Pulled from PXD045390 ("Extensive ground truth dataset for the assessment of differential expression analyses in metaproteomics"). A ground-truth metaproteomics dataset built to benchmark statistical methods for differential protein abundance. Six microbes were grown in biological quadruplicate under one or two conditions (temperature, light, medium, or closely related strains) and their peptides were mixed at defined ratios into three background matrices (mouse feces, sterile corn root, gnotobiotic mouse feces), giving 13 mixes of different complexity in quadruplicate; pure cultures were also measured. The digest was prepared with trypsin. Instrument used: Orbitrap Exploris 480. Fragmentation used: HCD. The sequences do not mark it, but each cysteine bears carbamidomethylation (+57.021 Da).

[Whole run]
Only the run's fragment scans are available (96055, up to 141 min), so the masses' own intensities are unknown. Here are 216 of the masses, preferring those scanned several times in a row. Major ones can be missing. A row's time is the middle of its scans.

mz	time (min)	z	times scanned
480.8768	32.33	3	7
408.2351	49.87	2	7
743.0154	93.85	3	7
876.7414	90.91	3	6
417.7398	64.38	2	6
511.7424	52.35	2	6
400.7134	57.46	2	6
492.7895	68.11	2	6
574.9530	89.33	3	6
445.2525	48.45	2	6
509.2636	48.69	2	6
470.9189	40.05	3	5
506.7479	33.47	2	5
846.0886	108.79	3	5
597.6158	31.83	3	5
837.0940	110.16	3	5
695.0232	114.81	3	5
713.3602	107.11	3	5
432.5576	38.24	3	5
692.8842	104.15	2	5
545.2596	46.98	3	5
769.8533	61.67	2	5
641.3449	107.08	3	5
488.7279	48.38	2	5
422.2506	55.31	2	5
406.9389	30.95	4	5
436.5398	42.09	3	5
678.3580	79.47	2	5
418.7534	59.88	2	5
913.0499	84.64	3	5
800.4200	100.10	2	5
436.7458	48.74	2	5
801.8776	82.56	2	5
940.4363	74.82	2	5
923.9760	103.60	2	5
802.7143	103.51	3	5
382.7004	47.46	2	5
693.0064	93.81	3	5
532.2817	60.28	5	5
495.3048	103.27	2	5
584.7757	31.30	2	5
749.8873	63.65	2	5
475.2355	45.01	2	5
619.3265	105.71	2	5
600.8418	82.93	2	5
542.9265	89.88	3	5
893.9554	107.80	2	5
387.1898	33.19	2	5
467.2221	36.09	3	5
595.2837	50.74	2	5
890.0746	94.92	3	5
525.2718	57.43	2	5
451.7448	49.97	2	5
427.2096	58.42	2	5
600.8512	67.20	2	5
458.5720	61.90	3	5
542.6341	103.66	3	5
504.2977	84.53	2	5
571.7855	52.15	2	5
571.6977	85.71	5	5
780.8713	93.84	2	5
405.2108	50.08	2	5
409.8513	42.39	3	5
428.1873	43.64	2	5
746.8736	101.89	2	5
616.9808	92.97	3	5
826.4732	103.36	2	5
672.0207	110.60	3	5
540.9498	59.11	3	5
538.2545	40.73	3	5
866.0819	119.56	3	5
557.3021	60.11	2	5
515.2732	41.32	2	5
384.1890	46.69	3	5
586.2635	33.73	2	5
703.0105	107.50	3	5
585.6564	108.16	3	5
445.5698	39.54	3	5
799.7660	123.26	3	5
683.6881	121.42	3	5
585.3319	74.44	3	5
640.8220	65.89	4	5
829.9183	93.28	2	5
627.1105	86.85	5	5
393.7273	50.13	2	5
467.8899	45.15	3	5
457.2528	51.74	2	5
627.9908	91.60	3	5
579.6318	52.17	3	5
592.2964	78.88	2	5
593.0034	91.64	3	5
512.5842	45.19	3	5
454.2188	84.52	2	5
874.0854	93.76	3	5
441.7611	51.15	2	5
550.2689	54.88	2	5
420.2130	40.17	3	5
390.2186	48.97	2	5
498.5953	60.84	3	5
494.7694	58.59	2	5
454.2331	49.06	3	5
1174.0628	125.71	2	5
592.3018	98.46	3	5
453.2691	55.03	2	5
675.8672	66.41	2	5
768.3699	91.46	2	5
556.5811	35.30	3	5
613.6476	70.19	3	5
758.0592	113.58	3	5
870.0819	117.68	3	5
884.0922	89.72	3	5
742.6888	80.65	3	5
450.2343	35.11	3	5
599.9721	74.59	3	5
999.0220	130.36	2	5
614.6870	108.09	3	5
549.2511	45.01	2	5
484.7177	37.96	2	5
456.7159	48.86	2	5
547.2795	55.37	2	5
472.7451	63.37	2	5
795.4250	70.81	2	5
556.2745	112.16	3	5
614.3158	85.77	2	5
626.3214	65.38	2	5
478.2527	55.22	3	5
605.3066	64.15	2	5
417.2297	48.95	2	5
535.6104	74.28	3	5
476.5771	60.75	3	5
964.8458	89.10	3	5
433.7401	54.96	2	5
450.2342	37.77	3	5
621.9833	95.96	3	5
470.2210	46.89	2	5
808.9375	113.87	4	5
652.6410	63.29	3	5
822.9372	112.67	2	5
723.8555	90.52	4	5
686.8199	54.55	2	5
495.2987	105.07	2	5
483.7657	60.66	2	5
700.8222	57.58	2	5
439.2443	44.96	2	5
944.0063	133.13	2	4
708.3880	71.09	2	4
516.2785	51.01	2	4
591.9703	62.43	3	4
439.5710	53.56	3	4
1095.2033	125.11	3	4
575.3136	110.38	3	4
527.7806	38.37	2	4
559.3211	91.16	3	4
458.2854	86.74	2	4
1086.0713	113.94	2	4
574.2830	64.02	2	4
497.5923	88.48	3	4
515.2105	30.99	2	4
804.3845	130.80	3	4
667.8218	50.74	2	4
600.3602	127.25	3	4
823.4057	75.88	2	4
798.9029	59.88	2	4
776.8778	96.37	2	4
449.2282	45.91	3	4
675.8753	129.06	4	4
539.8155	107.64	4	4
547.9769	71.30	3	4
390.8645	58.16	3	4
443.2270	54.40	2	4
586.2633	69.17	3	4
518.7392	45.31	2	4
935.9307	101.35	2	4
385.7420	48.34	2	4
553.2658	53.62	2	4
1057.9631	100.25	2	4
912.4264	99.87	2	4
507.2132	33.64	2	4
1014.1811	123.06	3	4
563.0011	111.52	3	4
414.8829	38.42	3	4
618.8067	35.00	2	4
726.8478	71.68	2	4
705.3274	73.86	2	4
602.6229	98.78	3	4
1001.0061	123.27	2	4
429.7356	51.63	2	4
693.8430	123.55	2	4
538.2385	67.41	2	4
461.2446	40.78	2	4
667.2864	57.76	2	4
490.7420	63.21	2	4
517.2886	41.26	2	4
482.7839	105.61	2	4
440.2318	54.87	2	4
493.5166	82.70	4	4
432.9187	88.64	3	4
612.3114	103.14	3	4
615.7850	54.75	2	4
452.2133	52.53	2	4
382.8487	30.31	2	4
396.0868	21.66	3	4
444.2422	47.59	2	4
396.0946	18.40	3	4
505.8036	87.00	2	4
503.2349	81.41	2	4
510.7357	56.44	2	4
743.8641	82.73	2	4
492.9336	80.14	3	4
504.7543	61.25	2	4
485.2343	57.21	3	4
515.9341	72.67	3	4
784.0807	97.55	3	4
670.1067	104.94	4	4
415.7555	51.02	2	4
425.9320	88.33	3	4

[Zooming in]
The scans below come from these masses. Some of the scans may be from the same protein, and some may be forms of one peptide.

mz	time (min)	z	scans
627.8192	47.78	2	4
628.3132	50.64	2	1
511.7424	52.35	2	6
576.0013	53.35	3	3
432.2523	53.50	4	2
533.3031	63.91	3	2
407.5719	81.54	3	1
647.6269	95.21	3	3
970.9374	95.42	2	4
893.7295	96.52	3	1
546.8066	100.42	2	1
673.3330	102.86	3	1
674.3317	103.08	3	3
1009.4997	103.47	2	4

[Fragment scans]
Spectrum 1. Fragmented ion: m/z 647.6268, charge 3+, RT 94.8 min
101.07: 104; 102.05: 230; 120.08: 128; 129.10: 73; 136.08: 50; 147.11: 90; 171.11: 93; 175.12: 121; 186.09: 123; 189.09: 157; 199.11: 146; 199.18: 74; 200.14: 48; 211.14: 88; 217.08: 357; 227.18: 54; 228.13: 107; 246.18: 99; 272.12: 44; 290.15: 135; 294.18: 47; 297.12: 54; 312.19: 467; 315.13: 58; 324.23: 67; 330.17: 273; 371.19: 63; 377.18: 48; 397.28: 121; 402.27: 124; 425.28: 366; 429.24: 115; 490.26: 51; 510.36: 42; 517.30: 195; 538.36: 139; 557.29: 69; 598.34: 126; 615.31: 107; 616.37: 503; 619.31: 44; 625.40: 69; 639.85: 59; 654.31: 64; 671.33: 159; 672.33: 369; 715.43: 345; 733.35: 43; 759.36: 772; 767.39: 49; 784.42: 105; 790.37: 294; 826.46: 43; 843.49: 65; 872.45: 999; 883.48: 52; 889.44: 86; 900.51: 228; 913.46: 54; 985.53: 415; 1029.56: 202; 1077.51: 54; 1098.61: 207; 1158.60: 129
Peptide: EADCIFQSTVGNELSDR
Probability correct: 0.90
Peaks accounted for: imm(Q) 101.07 | a1 102.05 | imm(F) 120.08 | y1 175.12 | y2 290.15 | y3 377.18 | y4 490.26 | y5 619.31 | y6 733.35 | y7 790.37 | y8 889.44 | y10 1077.51
Probable co-eluting peptide: SEIVQNLEEGQVVDGVVK/3 at m/z 648.01, with y1 147.11 | b2 217.08 | y2 246.18 | b3 330.17 | y4 402.27 | b4 429.24 | y5 517.30 | b5 557.29 | y6 616.37 | b6 671.33 | y7 715.43 | b7 784.42 | y8 843.49 | y9 900.51 | b8 913.46 | y10 1029.56 | y11 1158.60

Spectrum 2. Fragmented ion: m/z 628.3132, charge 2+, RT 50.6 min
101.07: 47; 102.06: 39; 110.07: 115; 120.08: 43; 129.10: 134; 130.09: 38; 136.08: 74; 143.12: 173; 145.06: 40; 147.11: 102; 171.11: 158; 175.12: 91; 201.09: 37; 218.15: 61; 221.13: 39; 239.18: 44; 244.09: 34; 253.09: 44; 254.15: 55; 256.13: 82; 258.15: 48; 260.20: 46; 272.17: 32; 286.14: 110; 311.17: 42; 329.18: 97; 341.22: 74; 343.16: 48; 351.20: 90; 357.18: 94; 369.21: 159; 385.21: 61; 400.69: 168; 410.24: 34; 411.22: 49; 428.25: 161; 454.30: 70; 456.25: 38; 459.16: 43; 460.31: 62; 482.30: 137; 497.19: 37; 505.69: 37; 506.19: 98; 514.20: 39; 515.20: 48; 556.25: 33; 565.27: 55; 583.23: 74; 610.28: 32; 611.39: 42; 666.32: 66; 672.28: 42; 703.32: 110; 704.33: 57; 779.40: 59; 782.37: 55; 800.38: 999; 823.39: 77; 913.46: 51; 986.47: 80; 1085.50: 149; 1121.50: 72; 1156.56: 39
Peptide: VAN(deam)GLPPASDDAK
Probability correct: 0.99
Peaks accounted for: y1-H2O 129.10 | y1-NH3 130.09 | a2 143.12 | y1 147.11 | b2 171.11 | y2 218.15 | internal AN(deam)G 244.09 | internal PAS 256.13 | a3 258.15 | b3 286.14 | b4 343.16 | internal AN(deam)GL 357.18 | y8++ 400.69 | a5 428.25 | b5 456.25 | internal PPASDD 583.23 | y7 703.32 | y8-H2O 782.37 | y8 800.38 | y9 913.46 | y11 1085.50 | y12 1156.56

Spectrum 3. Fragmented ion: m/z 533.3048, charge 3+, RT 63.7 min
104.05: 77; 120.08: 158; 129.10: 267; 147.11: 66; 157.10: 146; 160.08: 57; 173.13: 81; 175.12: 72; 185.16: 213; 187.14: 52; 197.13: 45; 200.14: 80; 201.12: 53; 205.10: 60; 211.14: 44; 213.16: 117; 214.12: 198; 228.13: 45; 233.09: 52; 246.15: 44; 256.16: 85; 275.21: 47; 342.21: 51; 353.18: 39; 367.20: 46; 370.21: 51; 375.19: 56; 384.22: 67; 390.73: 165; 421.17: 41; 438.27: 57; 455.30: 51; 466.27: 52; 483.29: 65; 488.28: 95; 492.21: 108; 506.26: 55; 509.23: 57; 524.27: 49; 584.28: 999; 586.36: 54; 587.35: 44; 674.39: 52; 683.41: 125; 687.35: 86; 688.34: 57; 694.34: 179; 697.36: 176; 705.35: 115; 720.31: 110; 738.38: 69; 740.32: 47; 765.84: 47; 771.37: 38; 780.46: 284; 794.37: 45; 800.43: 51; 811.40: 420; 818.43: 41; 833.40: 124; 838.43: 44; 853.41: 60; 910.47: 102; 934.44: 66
Peptide: QPDPAPVIPPPVDKK
Probability correct: 0.99
Peaks accounted for: y1-H2O 129.10 | y1 147.11 | y2 275.21 | y6++ 342.21 | y7++ 390.73 | b4-NH3 421.17 | y8-H2O++ 438.27 | b5-NH3 492.21 | internal PPPVD 506.26 | b5 509.23 | y5 586.36 | y6 683.41 | b7-H2O 687.35 | b7 705.35 | y7 780.46 | b8-H2O 800.43 | b8 818.43

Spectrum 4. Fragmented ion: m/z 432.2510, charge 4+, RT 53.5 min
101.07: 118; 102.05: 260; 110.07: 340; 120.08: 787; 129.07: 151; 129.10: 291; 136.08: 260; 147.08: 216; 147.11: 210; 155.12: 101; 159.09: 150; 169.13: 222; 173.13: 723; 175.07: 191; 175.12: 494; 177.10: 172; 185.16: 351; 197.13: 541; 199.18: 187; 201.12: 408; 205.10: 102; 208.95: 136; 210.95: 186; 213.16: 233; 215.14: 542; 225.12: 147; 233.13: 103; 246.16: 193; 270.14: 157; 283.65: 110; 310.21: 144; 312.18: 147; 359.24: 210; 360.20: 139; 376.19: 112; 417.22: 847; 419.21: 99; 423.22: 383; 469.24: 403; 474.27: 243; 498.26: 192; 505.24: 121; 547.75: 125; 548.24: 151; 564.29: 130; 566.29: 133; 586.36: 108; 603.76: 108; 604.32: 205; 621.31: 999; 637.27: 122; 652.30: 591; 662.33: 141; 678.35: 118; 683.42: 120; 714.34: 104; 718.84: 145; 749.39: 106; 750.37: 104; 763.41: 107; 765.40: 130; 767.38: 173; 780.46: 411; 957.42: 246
Relative to scan 3, this peptide measures about 128.08 Da heavier. Recurring here: that scan's y1, y5, y6 and y7.
Peptide: KQPDPAPVIPPPVDKK
Probability correct: 0.90
Peaks accounted for: imm(Q) 101.07 | b2-H2O++ 120.08 | y1-H2O 129.10 | y1 147.11 | b5++ 283.65 | b4 469.24 | b5 566.29 | y5 586.36 | y6 683.42 | y7 780.46

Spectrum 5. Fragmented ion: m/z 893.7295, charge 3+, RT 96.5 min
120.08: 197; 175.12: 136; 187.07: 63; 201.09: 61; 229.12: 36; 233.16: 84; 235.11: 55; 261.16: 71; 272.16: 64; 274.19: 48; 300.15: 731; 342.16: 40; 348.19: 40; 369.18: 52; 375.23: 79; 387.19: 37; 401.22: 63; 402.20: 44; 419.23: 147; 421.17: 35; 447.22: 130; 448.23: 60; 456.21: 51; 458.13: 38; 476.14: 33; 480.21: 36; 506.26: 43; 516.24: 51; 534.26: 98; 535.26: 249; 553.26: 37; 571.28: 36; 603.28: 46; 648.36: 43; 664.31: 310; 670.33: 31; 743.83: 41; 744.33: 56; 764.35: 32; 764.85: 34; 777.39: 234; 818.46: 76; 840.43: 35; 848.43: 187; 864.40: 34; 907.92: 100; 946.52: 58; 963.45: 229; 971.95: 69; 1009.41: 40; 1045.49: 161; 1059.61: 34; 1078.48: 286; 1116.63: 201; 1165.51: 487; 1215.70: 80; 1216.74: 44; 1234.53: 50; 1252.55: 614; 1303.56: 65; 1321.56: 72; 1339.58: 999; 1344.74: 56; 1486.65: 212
Peptide: EADCIFQSTVGNELSDRYTGEMR at M+1
Probability correct: 0.90
Peaks accounted for: imm(F) 120.08 | y1 175.12 | b2 201.09 | b4-H2O 458.13 | b4 476.14 | y13++ 764.35 | y13++ 13C 764.85 | y15++ 864.40 | y16++ 907.92 | y17++ 971.95 | y18++ 1045.49 | b22++ 1252.55

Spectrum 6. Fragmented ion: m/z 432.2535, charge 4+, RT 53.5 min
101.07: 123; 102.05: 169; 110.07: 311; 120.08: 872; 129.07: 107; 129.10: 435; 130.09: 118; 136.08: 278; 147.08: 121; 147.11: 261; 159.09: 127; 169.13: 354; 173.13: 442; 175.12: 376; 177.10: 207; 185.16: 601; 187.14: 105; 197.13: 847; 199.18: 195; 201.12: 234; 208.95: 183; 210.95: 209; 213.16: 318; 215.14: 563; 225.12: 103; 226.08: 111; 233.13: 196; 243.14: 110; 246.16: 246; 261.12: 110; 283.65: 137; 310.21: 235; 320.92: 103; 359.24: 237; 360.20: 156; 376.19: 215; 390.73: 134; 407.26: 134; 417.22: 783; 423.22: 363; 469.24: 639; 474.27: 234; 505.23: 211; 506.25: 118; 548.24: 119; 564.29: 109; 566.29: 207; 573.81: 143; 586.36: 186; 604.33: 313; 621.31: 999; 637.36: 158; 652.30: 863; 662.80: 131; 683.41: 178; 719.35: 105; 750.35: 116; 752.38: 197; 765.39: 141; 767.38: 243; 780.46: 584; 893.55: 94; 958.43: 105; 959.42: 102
Same precursor as scan 4 and at about the same time. The peaks in common include that scan's b4, b5, b5++, y1, y5, y6 and y7.
Peptide: KQPDPAPVIPPPVDKK
Probability correct: 0.90
Peaks accounted for: imm(Q) 101.07 | b2-H2O++ 120.08 | y1-H2O 129.10 | y1-NH3 130.09 | y1 147.11 | b5++ 283.65 | y7++ 390.73 | b4 469.24 | b5 566.29 | y5 586.36 | y6 683.41 | y7 780.46 | y8 893.55

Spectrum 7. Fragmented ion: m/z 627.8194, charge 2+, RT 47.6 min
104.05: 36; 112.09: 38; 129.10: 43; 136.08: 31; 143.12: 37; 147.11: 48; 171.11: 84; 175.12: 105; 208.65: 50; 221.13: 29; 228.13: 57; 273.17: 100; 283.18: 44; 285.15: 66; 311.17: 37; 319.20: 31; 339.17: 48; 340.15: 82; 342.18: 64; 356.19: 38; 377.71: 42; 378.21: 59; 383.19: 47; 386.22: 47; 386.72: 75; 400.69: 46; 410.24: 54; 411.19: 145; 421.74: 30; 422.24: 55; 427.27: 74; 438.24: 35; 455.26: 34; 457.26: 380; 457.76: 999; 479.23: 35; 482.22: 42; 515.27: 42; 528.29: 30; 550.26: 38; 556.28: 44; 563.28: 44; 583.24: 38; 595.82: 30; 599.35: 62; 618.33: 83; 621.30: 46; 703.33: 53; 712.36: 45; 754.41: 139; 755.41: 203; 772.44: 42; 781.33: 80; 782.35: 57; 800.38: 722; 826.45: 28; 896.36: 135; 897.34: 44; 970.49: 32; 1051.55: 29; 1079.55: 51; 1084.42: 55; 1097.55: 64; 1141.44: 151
Against scan 2, the neutral mass is about 0.99 Da lighter. The peaks in common include that scan's b2, y1, y7, y8 and y8++. Shifted by that mass: scan 2's b3 to 285.15, b4 to 342.18, b5 to 455.26.
Peptide: VANGLPPASDDAK
Probability correct: 0.99
Peaks accounted for: y1-H2O 129.10 | a2 143.12 | y1 147.11 | b2 171.11 | b3 285.15 | b4 342.18 | internal ANGL 356.19 | y8++ 400.69 | a5 427.27 | b5-NH3 438.24 | b5 455.26 | internal PPASDD 583.24 | y7 703.33 | y8 800.38 | y10 970.49
Probable co-eluting peptide: IGGMDCAACATK/2 at m/z 627.77, with b3 228.13 | y3 319.20 | y4 479.23 | y5 550.26 | y6 621.30 | y7 781.33 | y8 896.36 | y10 1084.42 | y11 1141.44

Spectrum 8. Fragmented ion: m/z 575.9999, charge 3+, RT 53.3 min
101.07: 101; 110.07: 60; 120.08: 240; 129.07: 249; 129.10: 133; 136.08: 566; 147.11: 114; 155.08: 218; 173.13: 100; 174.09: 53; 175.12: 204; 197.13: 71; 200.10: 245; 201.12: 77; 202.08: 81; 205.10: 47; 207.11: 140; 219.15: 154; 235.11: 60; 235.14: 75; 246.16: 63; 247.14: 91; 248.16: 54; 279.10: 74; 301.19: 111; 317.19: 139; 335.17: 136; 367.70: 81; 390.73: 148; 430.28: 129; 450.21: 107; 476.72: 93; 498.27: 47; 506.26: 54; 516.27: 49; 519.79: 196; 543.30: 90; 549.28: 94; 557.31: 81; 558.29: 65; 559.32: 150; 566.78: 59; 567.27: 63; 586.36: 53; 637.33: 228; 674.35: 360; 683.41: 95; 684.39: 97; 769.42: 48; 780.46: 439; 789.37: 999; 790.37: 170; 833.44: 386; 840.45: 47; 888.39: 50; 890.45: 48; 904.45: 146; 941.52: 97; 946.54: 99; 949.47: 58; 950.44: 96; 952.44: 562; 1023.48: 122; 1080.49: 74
Same neutral mass as scan 4, in a different charge state and at about the same time. Shared peaks include that scan's y1, y5, y6 and y7.
Peptide: KQPDPAPVIPPPVDKK
Probability correct: 0.90
Peaks accounted for: imm(Q) 101.07 | b2-H2O++ 120.08 | y1-H2O 129.10 | y1 147.11 | b7++ 367.70 | y7++ 390.73 | y5 586.36 | b6 637.33 | y6 683.41 | y7 780.46 | b8 833.44 | b9 946.54
Probable co-eluting peptide: AGAYDDELAAR/2 at m/z 576.27, with b2 129.07 | y1 175.12 | b3 200.10 | y2 246.16 | y3 317.19 | y4 430.28 | y5 559.32 | y6 674.35 | y7 789.37 | y8 952.44 | y9 1023.48 | y10 1080.49

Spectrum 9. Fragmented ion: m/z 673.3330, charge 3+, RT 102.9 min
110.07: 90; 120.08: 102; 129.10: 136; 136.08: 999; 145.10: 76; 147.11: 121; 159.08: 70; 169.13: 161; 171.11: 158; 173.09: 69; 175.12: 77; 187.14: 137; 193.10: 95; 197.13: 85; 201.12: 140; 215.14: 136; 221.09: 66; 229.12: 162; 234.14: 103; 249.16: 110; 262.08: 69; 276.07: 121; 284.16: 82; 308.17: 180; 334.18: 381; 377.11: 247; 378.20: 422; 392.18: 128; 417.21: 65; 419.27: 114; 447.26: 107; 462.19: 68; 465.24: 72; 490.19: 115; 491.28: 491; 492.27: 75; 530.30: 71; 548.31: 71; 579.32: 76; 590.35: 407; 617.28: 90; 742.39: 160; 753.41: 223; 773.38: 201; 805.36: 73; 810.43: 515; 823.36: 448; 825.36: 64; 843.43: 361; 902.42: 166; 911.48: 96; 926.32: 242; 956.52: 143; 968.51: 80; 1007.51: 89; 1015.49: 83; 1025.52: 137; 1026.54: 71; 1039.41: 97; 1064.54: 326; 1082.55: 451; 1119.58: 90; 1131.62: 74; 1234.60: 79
Peptide: IGYLTCDIGGGTGYVLGSSK
Probability correct: 0.99
Peaks accounted for: y1-H2O 129.10 | imm(Y) 136.08 | y1 147.11 | internal GT 159.08 | b2 171.11 | internal LT-CO 187.14 | internal GY-CO 193.10 | internal LT-H2O 197.13 | internal DI-CO 201.12 | internal LT 215.14 | internal GY 221.09 | internal DI 229.12 | y2 234.14 | internal TC 262.08 | internal CD 276.07 | b3 334.18 | internal TCD 377.11 | y4 378.20 | b4 447.26 | internal LTCD 490.19 | y5 491.28 | b5-H2O 530.30 | b5 548.31 | y6 590.35 | y7 753.41 | b7-H2O 805.36 | y8 810.43 | b7 823.36 | y9 911.48 | y10 968.51 | y11-H2O 1007.51 | y11 1025.52 | y12-H2O 1064.54 | y12 1082.55

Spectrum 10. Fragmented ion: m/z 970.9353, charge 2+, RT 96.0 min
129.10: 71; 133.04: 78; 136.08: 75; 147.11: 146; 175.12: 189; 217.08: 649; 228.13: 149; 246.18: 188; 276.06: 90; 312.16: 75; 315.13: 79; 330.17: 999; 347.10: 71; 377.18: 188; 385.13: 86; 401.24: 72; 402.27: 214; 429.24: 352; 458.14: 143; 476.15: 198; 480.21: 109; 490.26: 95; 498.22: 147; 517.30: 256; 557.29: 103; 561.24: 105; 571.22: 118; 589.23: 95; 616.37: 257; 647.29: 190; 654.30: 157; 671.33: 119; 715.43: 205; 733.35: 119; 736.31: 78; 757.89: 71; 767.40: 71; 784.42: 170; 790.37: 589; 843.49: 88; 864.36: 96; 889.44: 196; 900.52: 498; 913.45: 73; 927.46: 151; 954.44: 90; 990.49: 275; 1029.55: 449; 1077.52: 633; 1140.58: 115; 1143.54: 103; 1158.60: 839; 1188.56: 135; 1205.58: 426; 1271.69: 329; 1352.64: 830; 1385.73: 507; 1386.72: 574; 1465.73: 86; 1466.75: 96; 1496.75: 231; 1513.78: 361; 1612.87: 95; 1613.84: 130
Same neutral mass as scan 1, at another charge. The peaks in common include scan 1's y1, y3, y4, y6, y7, y8 and y10.
Peptide: EADCIFQSTVGNELSDR
Probability correct: 0.99
Peaks accounted for: imm(C(cam)) 133.04 | y1 175.12 | internal ADC 347.10 | y3 377.18 | b4-H2O 458.14 | b4 476.15 | y4 490.26 | a5 561.24 | b5-H2O 571.22 | b5 589.23 | y6 733.35 | b6 736.31 | y7 790.37 | b7 864.36 | y8 889.44 | y9 990.49 | y10 1077.52 | y11-NH3 1188.56 | y11 1205.58 | y12 1352.64 | y13 1465.73 | y13 13C 1466.75
Probable co-eluting peptide: SEIVQNLEEGQVVDGVVK/2 at m/z 971.50, with y1 147.11 | b2 217.08 | y2 246.18 | b3 330.17 | y4 402.27 | b4 429.24 | y5 517.30 | b5 557.29 | y6 616.37 | y7 715.43 | b7 784.42 | y8 843.49 | y9 900.52 | y10 1029.55 | y11 1158.60 | y12 1271.69 | y13 1385.73 | y14 1513.78 | y15 1612.87

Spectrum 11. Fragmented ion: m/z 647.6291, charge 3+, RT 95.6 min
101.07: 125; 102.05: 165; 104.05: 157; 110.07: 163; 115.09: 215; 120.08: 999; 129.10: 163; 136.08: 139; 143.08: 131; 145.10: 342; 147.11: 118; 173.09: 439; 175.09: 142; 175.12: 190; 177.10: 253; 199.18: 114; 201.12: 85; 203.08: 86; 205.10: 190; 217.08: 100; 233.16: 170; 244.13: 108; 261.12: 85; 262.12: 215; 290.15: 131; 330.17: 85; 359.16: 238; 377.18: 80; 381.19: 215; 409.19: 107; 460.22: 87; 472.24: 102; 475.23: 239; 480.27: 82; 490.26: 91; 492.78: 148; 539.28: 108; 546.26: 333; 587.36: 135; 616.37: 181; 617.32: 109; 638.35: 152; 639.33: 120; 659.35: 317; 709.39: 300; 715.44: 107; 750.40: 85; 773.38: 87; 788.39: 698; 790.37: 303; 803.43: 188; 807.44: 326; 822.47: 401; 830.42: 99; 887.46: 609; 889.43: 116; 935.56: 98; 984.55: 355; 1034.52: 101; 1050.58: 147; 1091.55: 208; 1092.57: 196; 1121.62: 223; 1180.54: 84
Same precursor as scan 1. Shared peaks include scan 1's y1, y2, y3, y4, y7 and y8.
Peptide: EADCIFQSTVGNELSDR
Probability correct: 0.90
Peaks accounted for: imm(Q) 101.07 | a1 102.05 | imm(F) 120.08 | a2 173.09 | y1 175.12 | y2 290.15 | y3 377.18 | y4 490.26 | y7 790.37 | y8 889.43
Probable co-eluting peptide: TAADILAVYTGAK/2 at m/z 647.36, with y1 147.11 | b3 244.13 | b4 359.16 | b5 472.24 | y5 539.28 | y6 638.35 | y7 709.39 | y8 822.47 | y9 935.56 | y10 1050.58 | y11 1121.62

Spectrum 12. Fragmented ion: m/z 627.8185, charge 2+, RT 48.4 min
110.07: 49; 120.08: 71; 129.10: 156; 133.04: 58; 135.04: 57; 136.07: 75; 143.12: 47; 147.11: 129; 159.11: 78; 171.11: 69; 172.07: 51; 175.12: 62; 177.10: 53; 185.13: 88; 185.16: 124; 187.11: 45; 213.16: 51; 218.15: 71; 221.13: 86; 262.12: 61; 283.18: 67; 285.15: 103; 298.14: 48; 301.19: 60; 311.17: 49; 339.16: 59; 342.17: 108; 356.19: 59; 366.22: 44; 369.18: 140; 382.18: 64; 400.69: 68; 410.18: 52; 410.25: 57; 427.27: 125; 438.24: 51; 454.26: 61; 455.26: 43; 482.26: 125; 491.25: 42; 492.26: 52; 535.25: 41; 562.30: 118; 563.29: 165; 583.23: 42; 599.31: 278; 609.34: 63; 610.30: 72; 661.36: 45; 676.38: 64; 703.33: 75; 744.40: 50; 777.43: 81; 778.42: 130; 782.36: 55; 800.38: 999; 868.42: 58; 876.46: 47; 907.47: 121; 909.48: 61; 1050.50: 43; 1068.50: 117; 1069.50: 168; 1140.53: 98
Same precursor as scan 7. Recurring here: that scan's b2, b3, b4, b5, y1, y7, y8 and y8++.
Peptide: VANGLPPASDDAK
Probability correct: 0.99
Peaks accounted for: y1-H2O 129.10 | a2 143.12 | y1 147.11 | b2 171.11 | y2 218.15 | b3 285.15 | b4 342.17 | internal ANGL 356.19 | y8++ 400.69 | a5 427.27 | b5-NH3 438.24 | b5 455.26 | internal PPASDD 583.23 | y7 703.33 | y8-H2O 782.36 | y8 800.38

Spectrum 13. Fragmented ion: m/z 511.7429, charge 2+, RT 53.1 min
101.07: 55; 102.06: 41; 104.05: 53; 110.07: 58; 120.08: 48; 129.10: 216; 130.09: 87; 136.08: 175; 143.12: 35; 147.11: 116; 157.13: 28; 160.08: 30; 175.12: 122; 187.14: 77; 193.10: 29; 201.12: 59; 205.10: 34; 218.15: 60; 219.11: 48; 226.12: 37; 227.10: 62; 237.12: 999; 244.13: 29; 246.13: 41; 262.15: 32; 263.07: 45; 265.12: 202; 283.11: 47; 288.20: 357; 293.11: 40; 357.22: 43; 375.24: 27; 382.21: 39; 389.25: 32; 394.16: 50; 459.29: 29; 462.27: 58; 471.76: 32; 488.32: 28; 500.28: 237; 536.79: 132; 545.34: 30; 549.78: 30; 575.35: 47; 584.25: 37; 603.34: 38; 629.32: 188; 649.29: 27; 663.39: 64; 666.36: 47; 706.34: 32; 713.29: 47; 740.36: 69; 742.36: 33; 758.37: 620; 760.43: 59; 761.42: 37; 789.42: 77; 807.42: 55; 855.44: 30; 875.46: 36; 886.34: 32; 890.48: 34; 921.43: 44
Peptide: TYEEPDLR
Probability correct: 0.99
Peaks accounted for: imm(E) 102.06 | imm(Y) 136.08 | y1 175.12 | internal EP 227.10 | a2 237.12 | b2 265.12 | y2 288.20 | internal YE 293.11 | b3 394.16 | y4 500.28 | y5 629.32 | y6-H2O 740.36 | y6 758.37 | y7 921.43

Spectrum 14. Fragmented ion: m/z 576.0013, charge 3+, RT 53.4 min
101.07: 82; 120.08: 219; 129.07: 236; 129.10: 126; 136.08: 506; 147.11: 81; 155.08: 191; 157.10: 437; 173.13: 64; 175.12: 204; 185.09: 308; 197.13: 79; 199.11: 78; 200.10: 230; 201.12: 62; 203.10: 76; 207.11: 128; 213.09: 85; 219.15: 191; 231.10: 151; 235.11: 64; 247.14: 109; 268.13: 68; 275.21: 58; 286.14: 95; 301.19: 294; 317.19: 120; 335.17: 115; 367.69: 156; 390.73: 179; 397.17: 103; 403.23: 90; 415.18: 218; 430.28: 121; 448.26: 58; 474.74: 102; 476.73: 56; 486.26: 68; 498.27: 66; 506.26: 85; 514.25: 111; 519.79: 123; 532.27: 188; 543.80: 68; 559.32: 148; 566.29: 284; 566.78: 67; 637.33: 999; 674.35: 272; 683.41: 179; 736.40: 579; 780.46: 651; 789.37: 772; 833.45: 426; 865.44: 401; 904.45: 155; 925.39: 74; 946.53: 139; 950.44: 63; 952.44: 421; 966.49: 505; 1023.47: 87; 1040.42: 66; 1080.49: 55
Same neutral mass as scan 6, in a different charge state and at about the same time. Shared peaks include scan 6's b5, y1, y6, y7 and y7++.
Peptide: KQPDPAPVIPPPVDKK
Probability correct: 0.99
Peaks accounted for: imm(Q) 101.07 | b2-H2O++ 120.08 | y1-H2O 129.10 | y1 147.11 | y2 275.21 | b7++ 367.69 | y7++ 390.73 | internal PPPVD 506.26 | b5 566.29 | b6 637.33 | y6 683.41 | y7 780.46 | b8 833.45 | b9 946.53
Probable co-eluting peptide: AGAYDDELAAR/2 at m/z 576.27, with b2 129.07 | y1 175.12 | b3 200.10 | y3 317.19 | y4 430.28 | y5 559.32 | y6 674.35 | y7 789.37 | y8 952.44 | y9 1023.47 | y10 1080.49

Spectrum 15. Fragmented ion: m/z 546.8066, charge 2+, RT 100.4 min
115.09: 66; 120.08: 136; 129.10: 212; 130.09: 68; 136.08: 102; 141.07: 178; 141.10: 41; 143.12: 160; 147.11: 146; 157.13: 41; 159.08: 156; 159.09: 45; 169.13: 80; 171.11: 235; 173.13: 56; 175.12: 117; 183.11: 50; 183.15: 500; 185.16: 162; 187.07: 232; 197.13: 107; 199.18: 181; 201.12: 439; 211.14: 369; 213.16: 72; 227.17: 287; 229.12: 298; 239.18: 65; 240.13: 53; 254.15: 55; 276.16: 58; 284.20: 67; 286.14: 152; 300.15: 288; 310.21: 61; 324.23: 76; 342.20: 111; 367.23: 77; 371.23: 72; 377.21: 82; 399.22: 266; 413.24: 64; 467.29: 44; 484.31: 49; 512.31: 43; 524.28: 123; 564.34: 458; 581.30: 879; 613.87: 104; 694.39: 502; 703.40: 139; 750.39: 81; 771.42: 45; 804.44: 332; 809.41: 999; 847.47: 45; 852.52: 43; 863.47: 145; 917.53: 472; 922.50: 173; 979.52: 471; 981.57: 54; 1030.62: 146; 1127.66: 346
Peptide: LGIDLGFTTR
Probability correct: 0.50
Runners-up: LGIDIGFTTR [0.50]
Fragments explained for the first candidate: imm(F) 120.08 | a2 143.12 | b2 171.11 | y1 175.12 | y2 276.16 | b3 284.20 | internal GID 286.14 | internal IDL 342.20 | a4 371.23 | y3 377.21 | b4 399.22 | a5 484.31 | b5 512.31 | y4 524.28 | y5 581.30 | y6 694.39 | y7 809.41 | y8 922.50 | y9 979.52
Probable co-eluting peptide: ADLLVPIITGEKLEK/3 at m/z 546.99, with y1 147.11 | b2 187.07 | b3 300.15 | b4 413.24 | y6 703.40 | y7 804.44 | y8 917.53 | y9 1030.62 | y10 1127.66

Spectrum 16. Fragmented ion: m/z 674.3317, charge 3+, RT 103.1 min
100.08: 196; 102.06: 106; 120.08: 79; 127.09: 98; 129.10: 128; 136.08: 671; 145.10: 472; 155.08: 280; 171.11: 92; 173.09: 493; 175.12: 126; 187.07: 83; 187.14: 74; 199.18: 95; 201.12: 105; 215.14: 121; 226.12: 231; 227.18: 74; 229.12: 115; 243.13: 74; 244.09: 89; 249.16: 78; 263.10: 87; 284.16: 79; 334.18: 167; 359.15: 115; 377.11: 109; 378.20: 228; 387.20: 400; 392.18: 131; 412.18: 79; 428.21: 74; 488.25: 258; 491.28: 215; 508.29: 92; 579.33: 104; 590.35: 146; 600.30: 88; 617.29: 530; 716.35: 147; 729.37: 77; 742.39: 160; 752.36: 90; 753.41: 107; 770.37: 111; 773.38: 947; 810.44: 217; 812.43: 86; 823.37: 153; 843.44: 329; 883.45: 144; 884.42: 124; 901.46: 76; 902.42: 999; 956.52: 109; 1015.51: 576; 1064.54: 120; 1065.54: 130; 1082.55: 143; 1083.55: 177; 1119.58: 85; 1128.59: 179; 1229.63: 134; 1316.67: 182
Peptide: IGYLTCDIGGGTGYVLGSSK at M+3
Probability correct: 0.90
Peaks accounted for: y1-H2O 129.10 | imm(Y) 136.08 | b2 171.11 | b3 334.18 | y4 378.20 | y5 491.28 | y6 590.35 | y7 753.41 | y8 810.44 | b7 823.37 | y12-H2O 1064.54 | y12-H2O 13C 1065.54 | y12 1082.55 | y12 13C 1083.55

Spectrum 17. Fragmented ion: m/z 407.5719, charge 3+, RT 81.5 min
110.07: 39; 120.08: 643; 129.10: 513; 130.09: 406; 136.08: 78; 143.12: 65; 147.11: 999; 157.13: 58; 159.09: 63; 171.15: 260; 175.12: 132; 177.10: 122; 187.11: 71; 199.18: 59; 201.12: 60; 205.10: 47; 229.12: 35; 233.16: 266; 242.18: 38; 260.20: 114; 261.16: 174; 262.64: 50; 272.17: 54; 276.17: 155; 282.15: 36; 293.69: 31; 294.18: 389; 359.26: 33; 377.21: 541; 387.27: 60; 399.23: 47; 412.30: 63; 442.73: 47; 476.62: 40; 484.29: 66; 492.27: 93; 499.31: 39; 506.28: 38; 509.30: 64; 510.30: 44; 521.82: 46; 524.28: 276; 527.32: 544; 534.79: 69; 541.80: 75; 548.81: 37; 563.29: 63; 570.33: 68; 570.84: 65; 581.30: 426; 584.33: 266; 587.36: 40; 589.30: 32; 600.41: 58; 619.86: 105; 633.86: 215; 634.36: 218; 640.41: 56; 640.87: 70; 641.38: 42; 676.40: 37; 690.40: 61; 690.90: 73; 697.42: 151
Peptide: KLGIDLGFTTR
Probability correct: 0.50
Runners-up: KLGIDIGFTTR [0.50]
Fragments explained for the first candidate: imm(F) 120.08 | y1 175.12 | b2 242.18 | y4++ 262.64 | y2 276.17 | y5-H2O++ 282.15 | y3 377.21 | internal LGID 399.23 | b4 412.30 | b5-H2O 509.30 | y4 524.28 | b5 527.32 | y5-H2O 563.29 | y5 581.30 | b6 640.41 | b7 697.42

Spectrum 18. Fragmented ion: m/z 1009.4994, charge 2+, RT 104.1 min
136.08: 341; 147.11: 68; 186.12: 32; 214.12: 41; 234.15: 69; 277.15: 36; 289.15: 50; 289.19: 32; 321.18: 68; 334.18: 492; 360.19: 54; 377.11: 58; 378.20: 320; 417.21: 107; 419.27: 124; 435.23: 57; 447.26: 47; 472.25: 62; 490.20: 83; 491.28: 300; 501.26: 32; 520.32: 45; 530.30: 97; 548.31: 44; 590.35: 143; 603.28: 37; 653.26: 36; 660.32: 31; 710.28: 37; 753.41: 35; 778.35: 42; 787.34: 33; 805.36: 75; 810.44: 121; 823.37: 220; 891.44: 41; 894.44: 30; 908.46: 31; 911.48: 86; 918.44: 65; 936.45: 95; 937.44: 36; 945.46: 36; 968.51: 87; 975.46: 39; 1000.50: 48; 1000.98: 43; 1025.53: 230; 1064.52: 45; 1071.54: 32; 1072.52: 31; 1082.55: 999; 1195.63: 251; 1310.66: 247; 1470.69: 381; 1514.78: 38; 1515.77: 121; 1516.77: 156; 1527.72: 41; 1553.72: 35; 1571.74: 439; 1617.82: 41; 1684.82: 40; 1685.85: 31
Same neutral mass as scan 9, in a different charge state. Shared peaks include scan 9's y5, y6, y7, y8, y9, y10, y11 and y12.
Peptide: IGYLTCDIGGGTGYVLGSSK
Probability correct: 0.99
Peaks accounted for: imm(Y) 136.08 | y1 147.11 | y2 234.15 | internal YL 277.15 | y3 321.18 | b3 334.18 | internal TCD 377.11 | y4 378.20 | a4 419.27 | internal GYLT 435.23 | b4 447.26 | internal LTCD 490.20 | y5 491.28 | a5 520.32 | b5-H2O 530.30 | b5 548.31 | y6 590.35 | y7 753.41 | b7-H2O 805.36 | y8 810.44 | b7 823.37 | y9 911.48 | b8-H2O 918.44 | b8 936.45 | y10 968.51 | b9-H2O 975.46 | parent-H2O++ 1000.50 | parent-NH3++ 1000.98 | y11 1025.53 | y12 1082.55 | y13 1195.63 | y14 1310.66 | y15 1470.69 | b15 1527.72 | y16-H2O 1553.72 | y16 1571.74 | y17 1684.82

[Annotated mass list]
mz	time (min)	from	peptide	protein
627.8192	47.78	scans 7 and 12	VANGLPPASDDAK	Conserved hypothetical TPR repeat protein (Q1MKS1)
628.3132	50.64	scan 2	VAN(deam)GLPPASDDAK	Conserved hypothetical TPR repeat protein (Q1MKS1)
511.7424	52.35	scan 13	TYEEPDLR	Conserved hypothetical exported protein (Q1M8N4)
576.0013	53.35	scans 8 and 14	KQPDPAPVIPPPVDKK	Conserved hypothetical TPR repeat protein (Q1MKS1)
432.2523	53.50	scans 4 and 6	KQPDPAPVIPPPVDKK	Conserved hypothetical TPR repeat protein (Q1MKS1)
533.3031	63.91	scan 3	QPDPAPVIPPPVDKK	Conserved hypothetical TPR repeat protein (Q1MKS1)
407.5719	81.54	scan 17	KLGIDLGFTTR (I or L uncertain)	Conserved hypothetical exported protein (Q1M8N4)
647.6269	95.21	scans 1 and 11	EADCIFQSTVGNELSDR	Conserved hypothetical exported protein (Q1M8N4)
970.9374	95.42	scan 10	EADCIFQSTVGNELSDR	Conserved hypothetical exported protein (Q1M8N4)
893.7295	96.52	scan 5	EADCIFQSTVGNELSDRYTGEMR at M+1	Conserved hypothetical exported protein (Q1M8N4)
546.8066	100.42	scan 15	LGIDLGFTTR (I or L uncertain)	Conserved hypothetical exported protein (Q1M8N4)
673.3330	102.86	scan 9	IGYLTCDIGGGTGYVLGSSK	Conserved hypothetical exported protein (Q1M8N4)
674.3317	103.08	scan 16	IGYLTCDIGGGTGYVLGSSK at M+3	Conserved hypothetical exported protein (Q1M8N4)
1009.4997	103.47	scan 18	IGYLTCDIGGGTGYVLGSSK	Conserved hypothetical exported protein (Q1M8N4)

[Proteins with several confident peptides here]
- Scans 1, 5, 9, 10, 11, 13, 15, 16, 17 and 18: 6 peptides of Conserved hypothetical exported protein (pRL90069, Q1M8N4, Rhizobium johnstonii). These scans cover residues 31-38 and 43-96 of its 173 residues.
- Scans 2, 3, 4, 6, 7, 8, 12 and 14: 3 peptides of Conserved hypothetical TPR repeat protein (RL0936, Q1MKS1, Rhizobium johnstonii). These scans cover residues 577-589 and 594-609 of its 610 residues.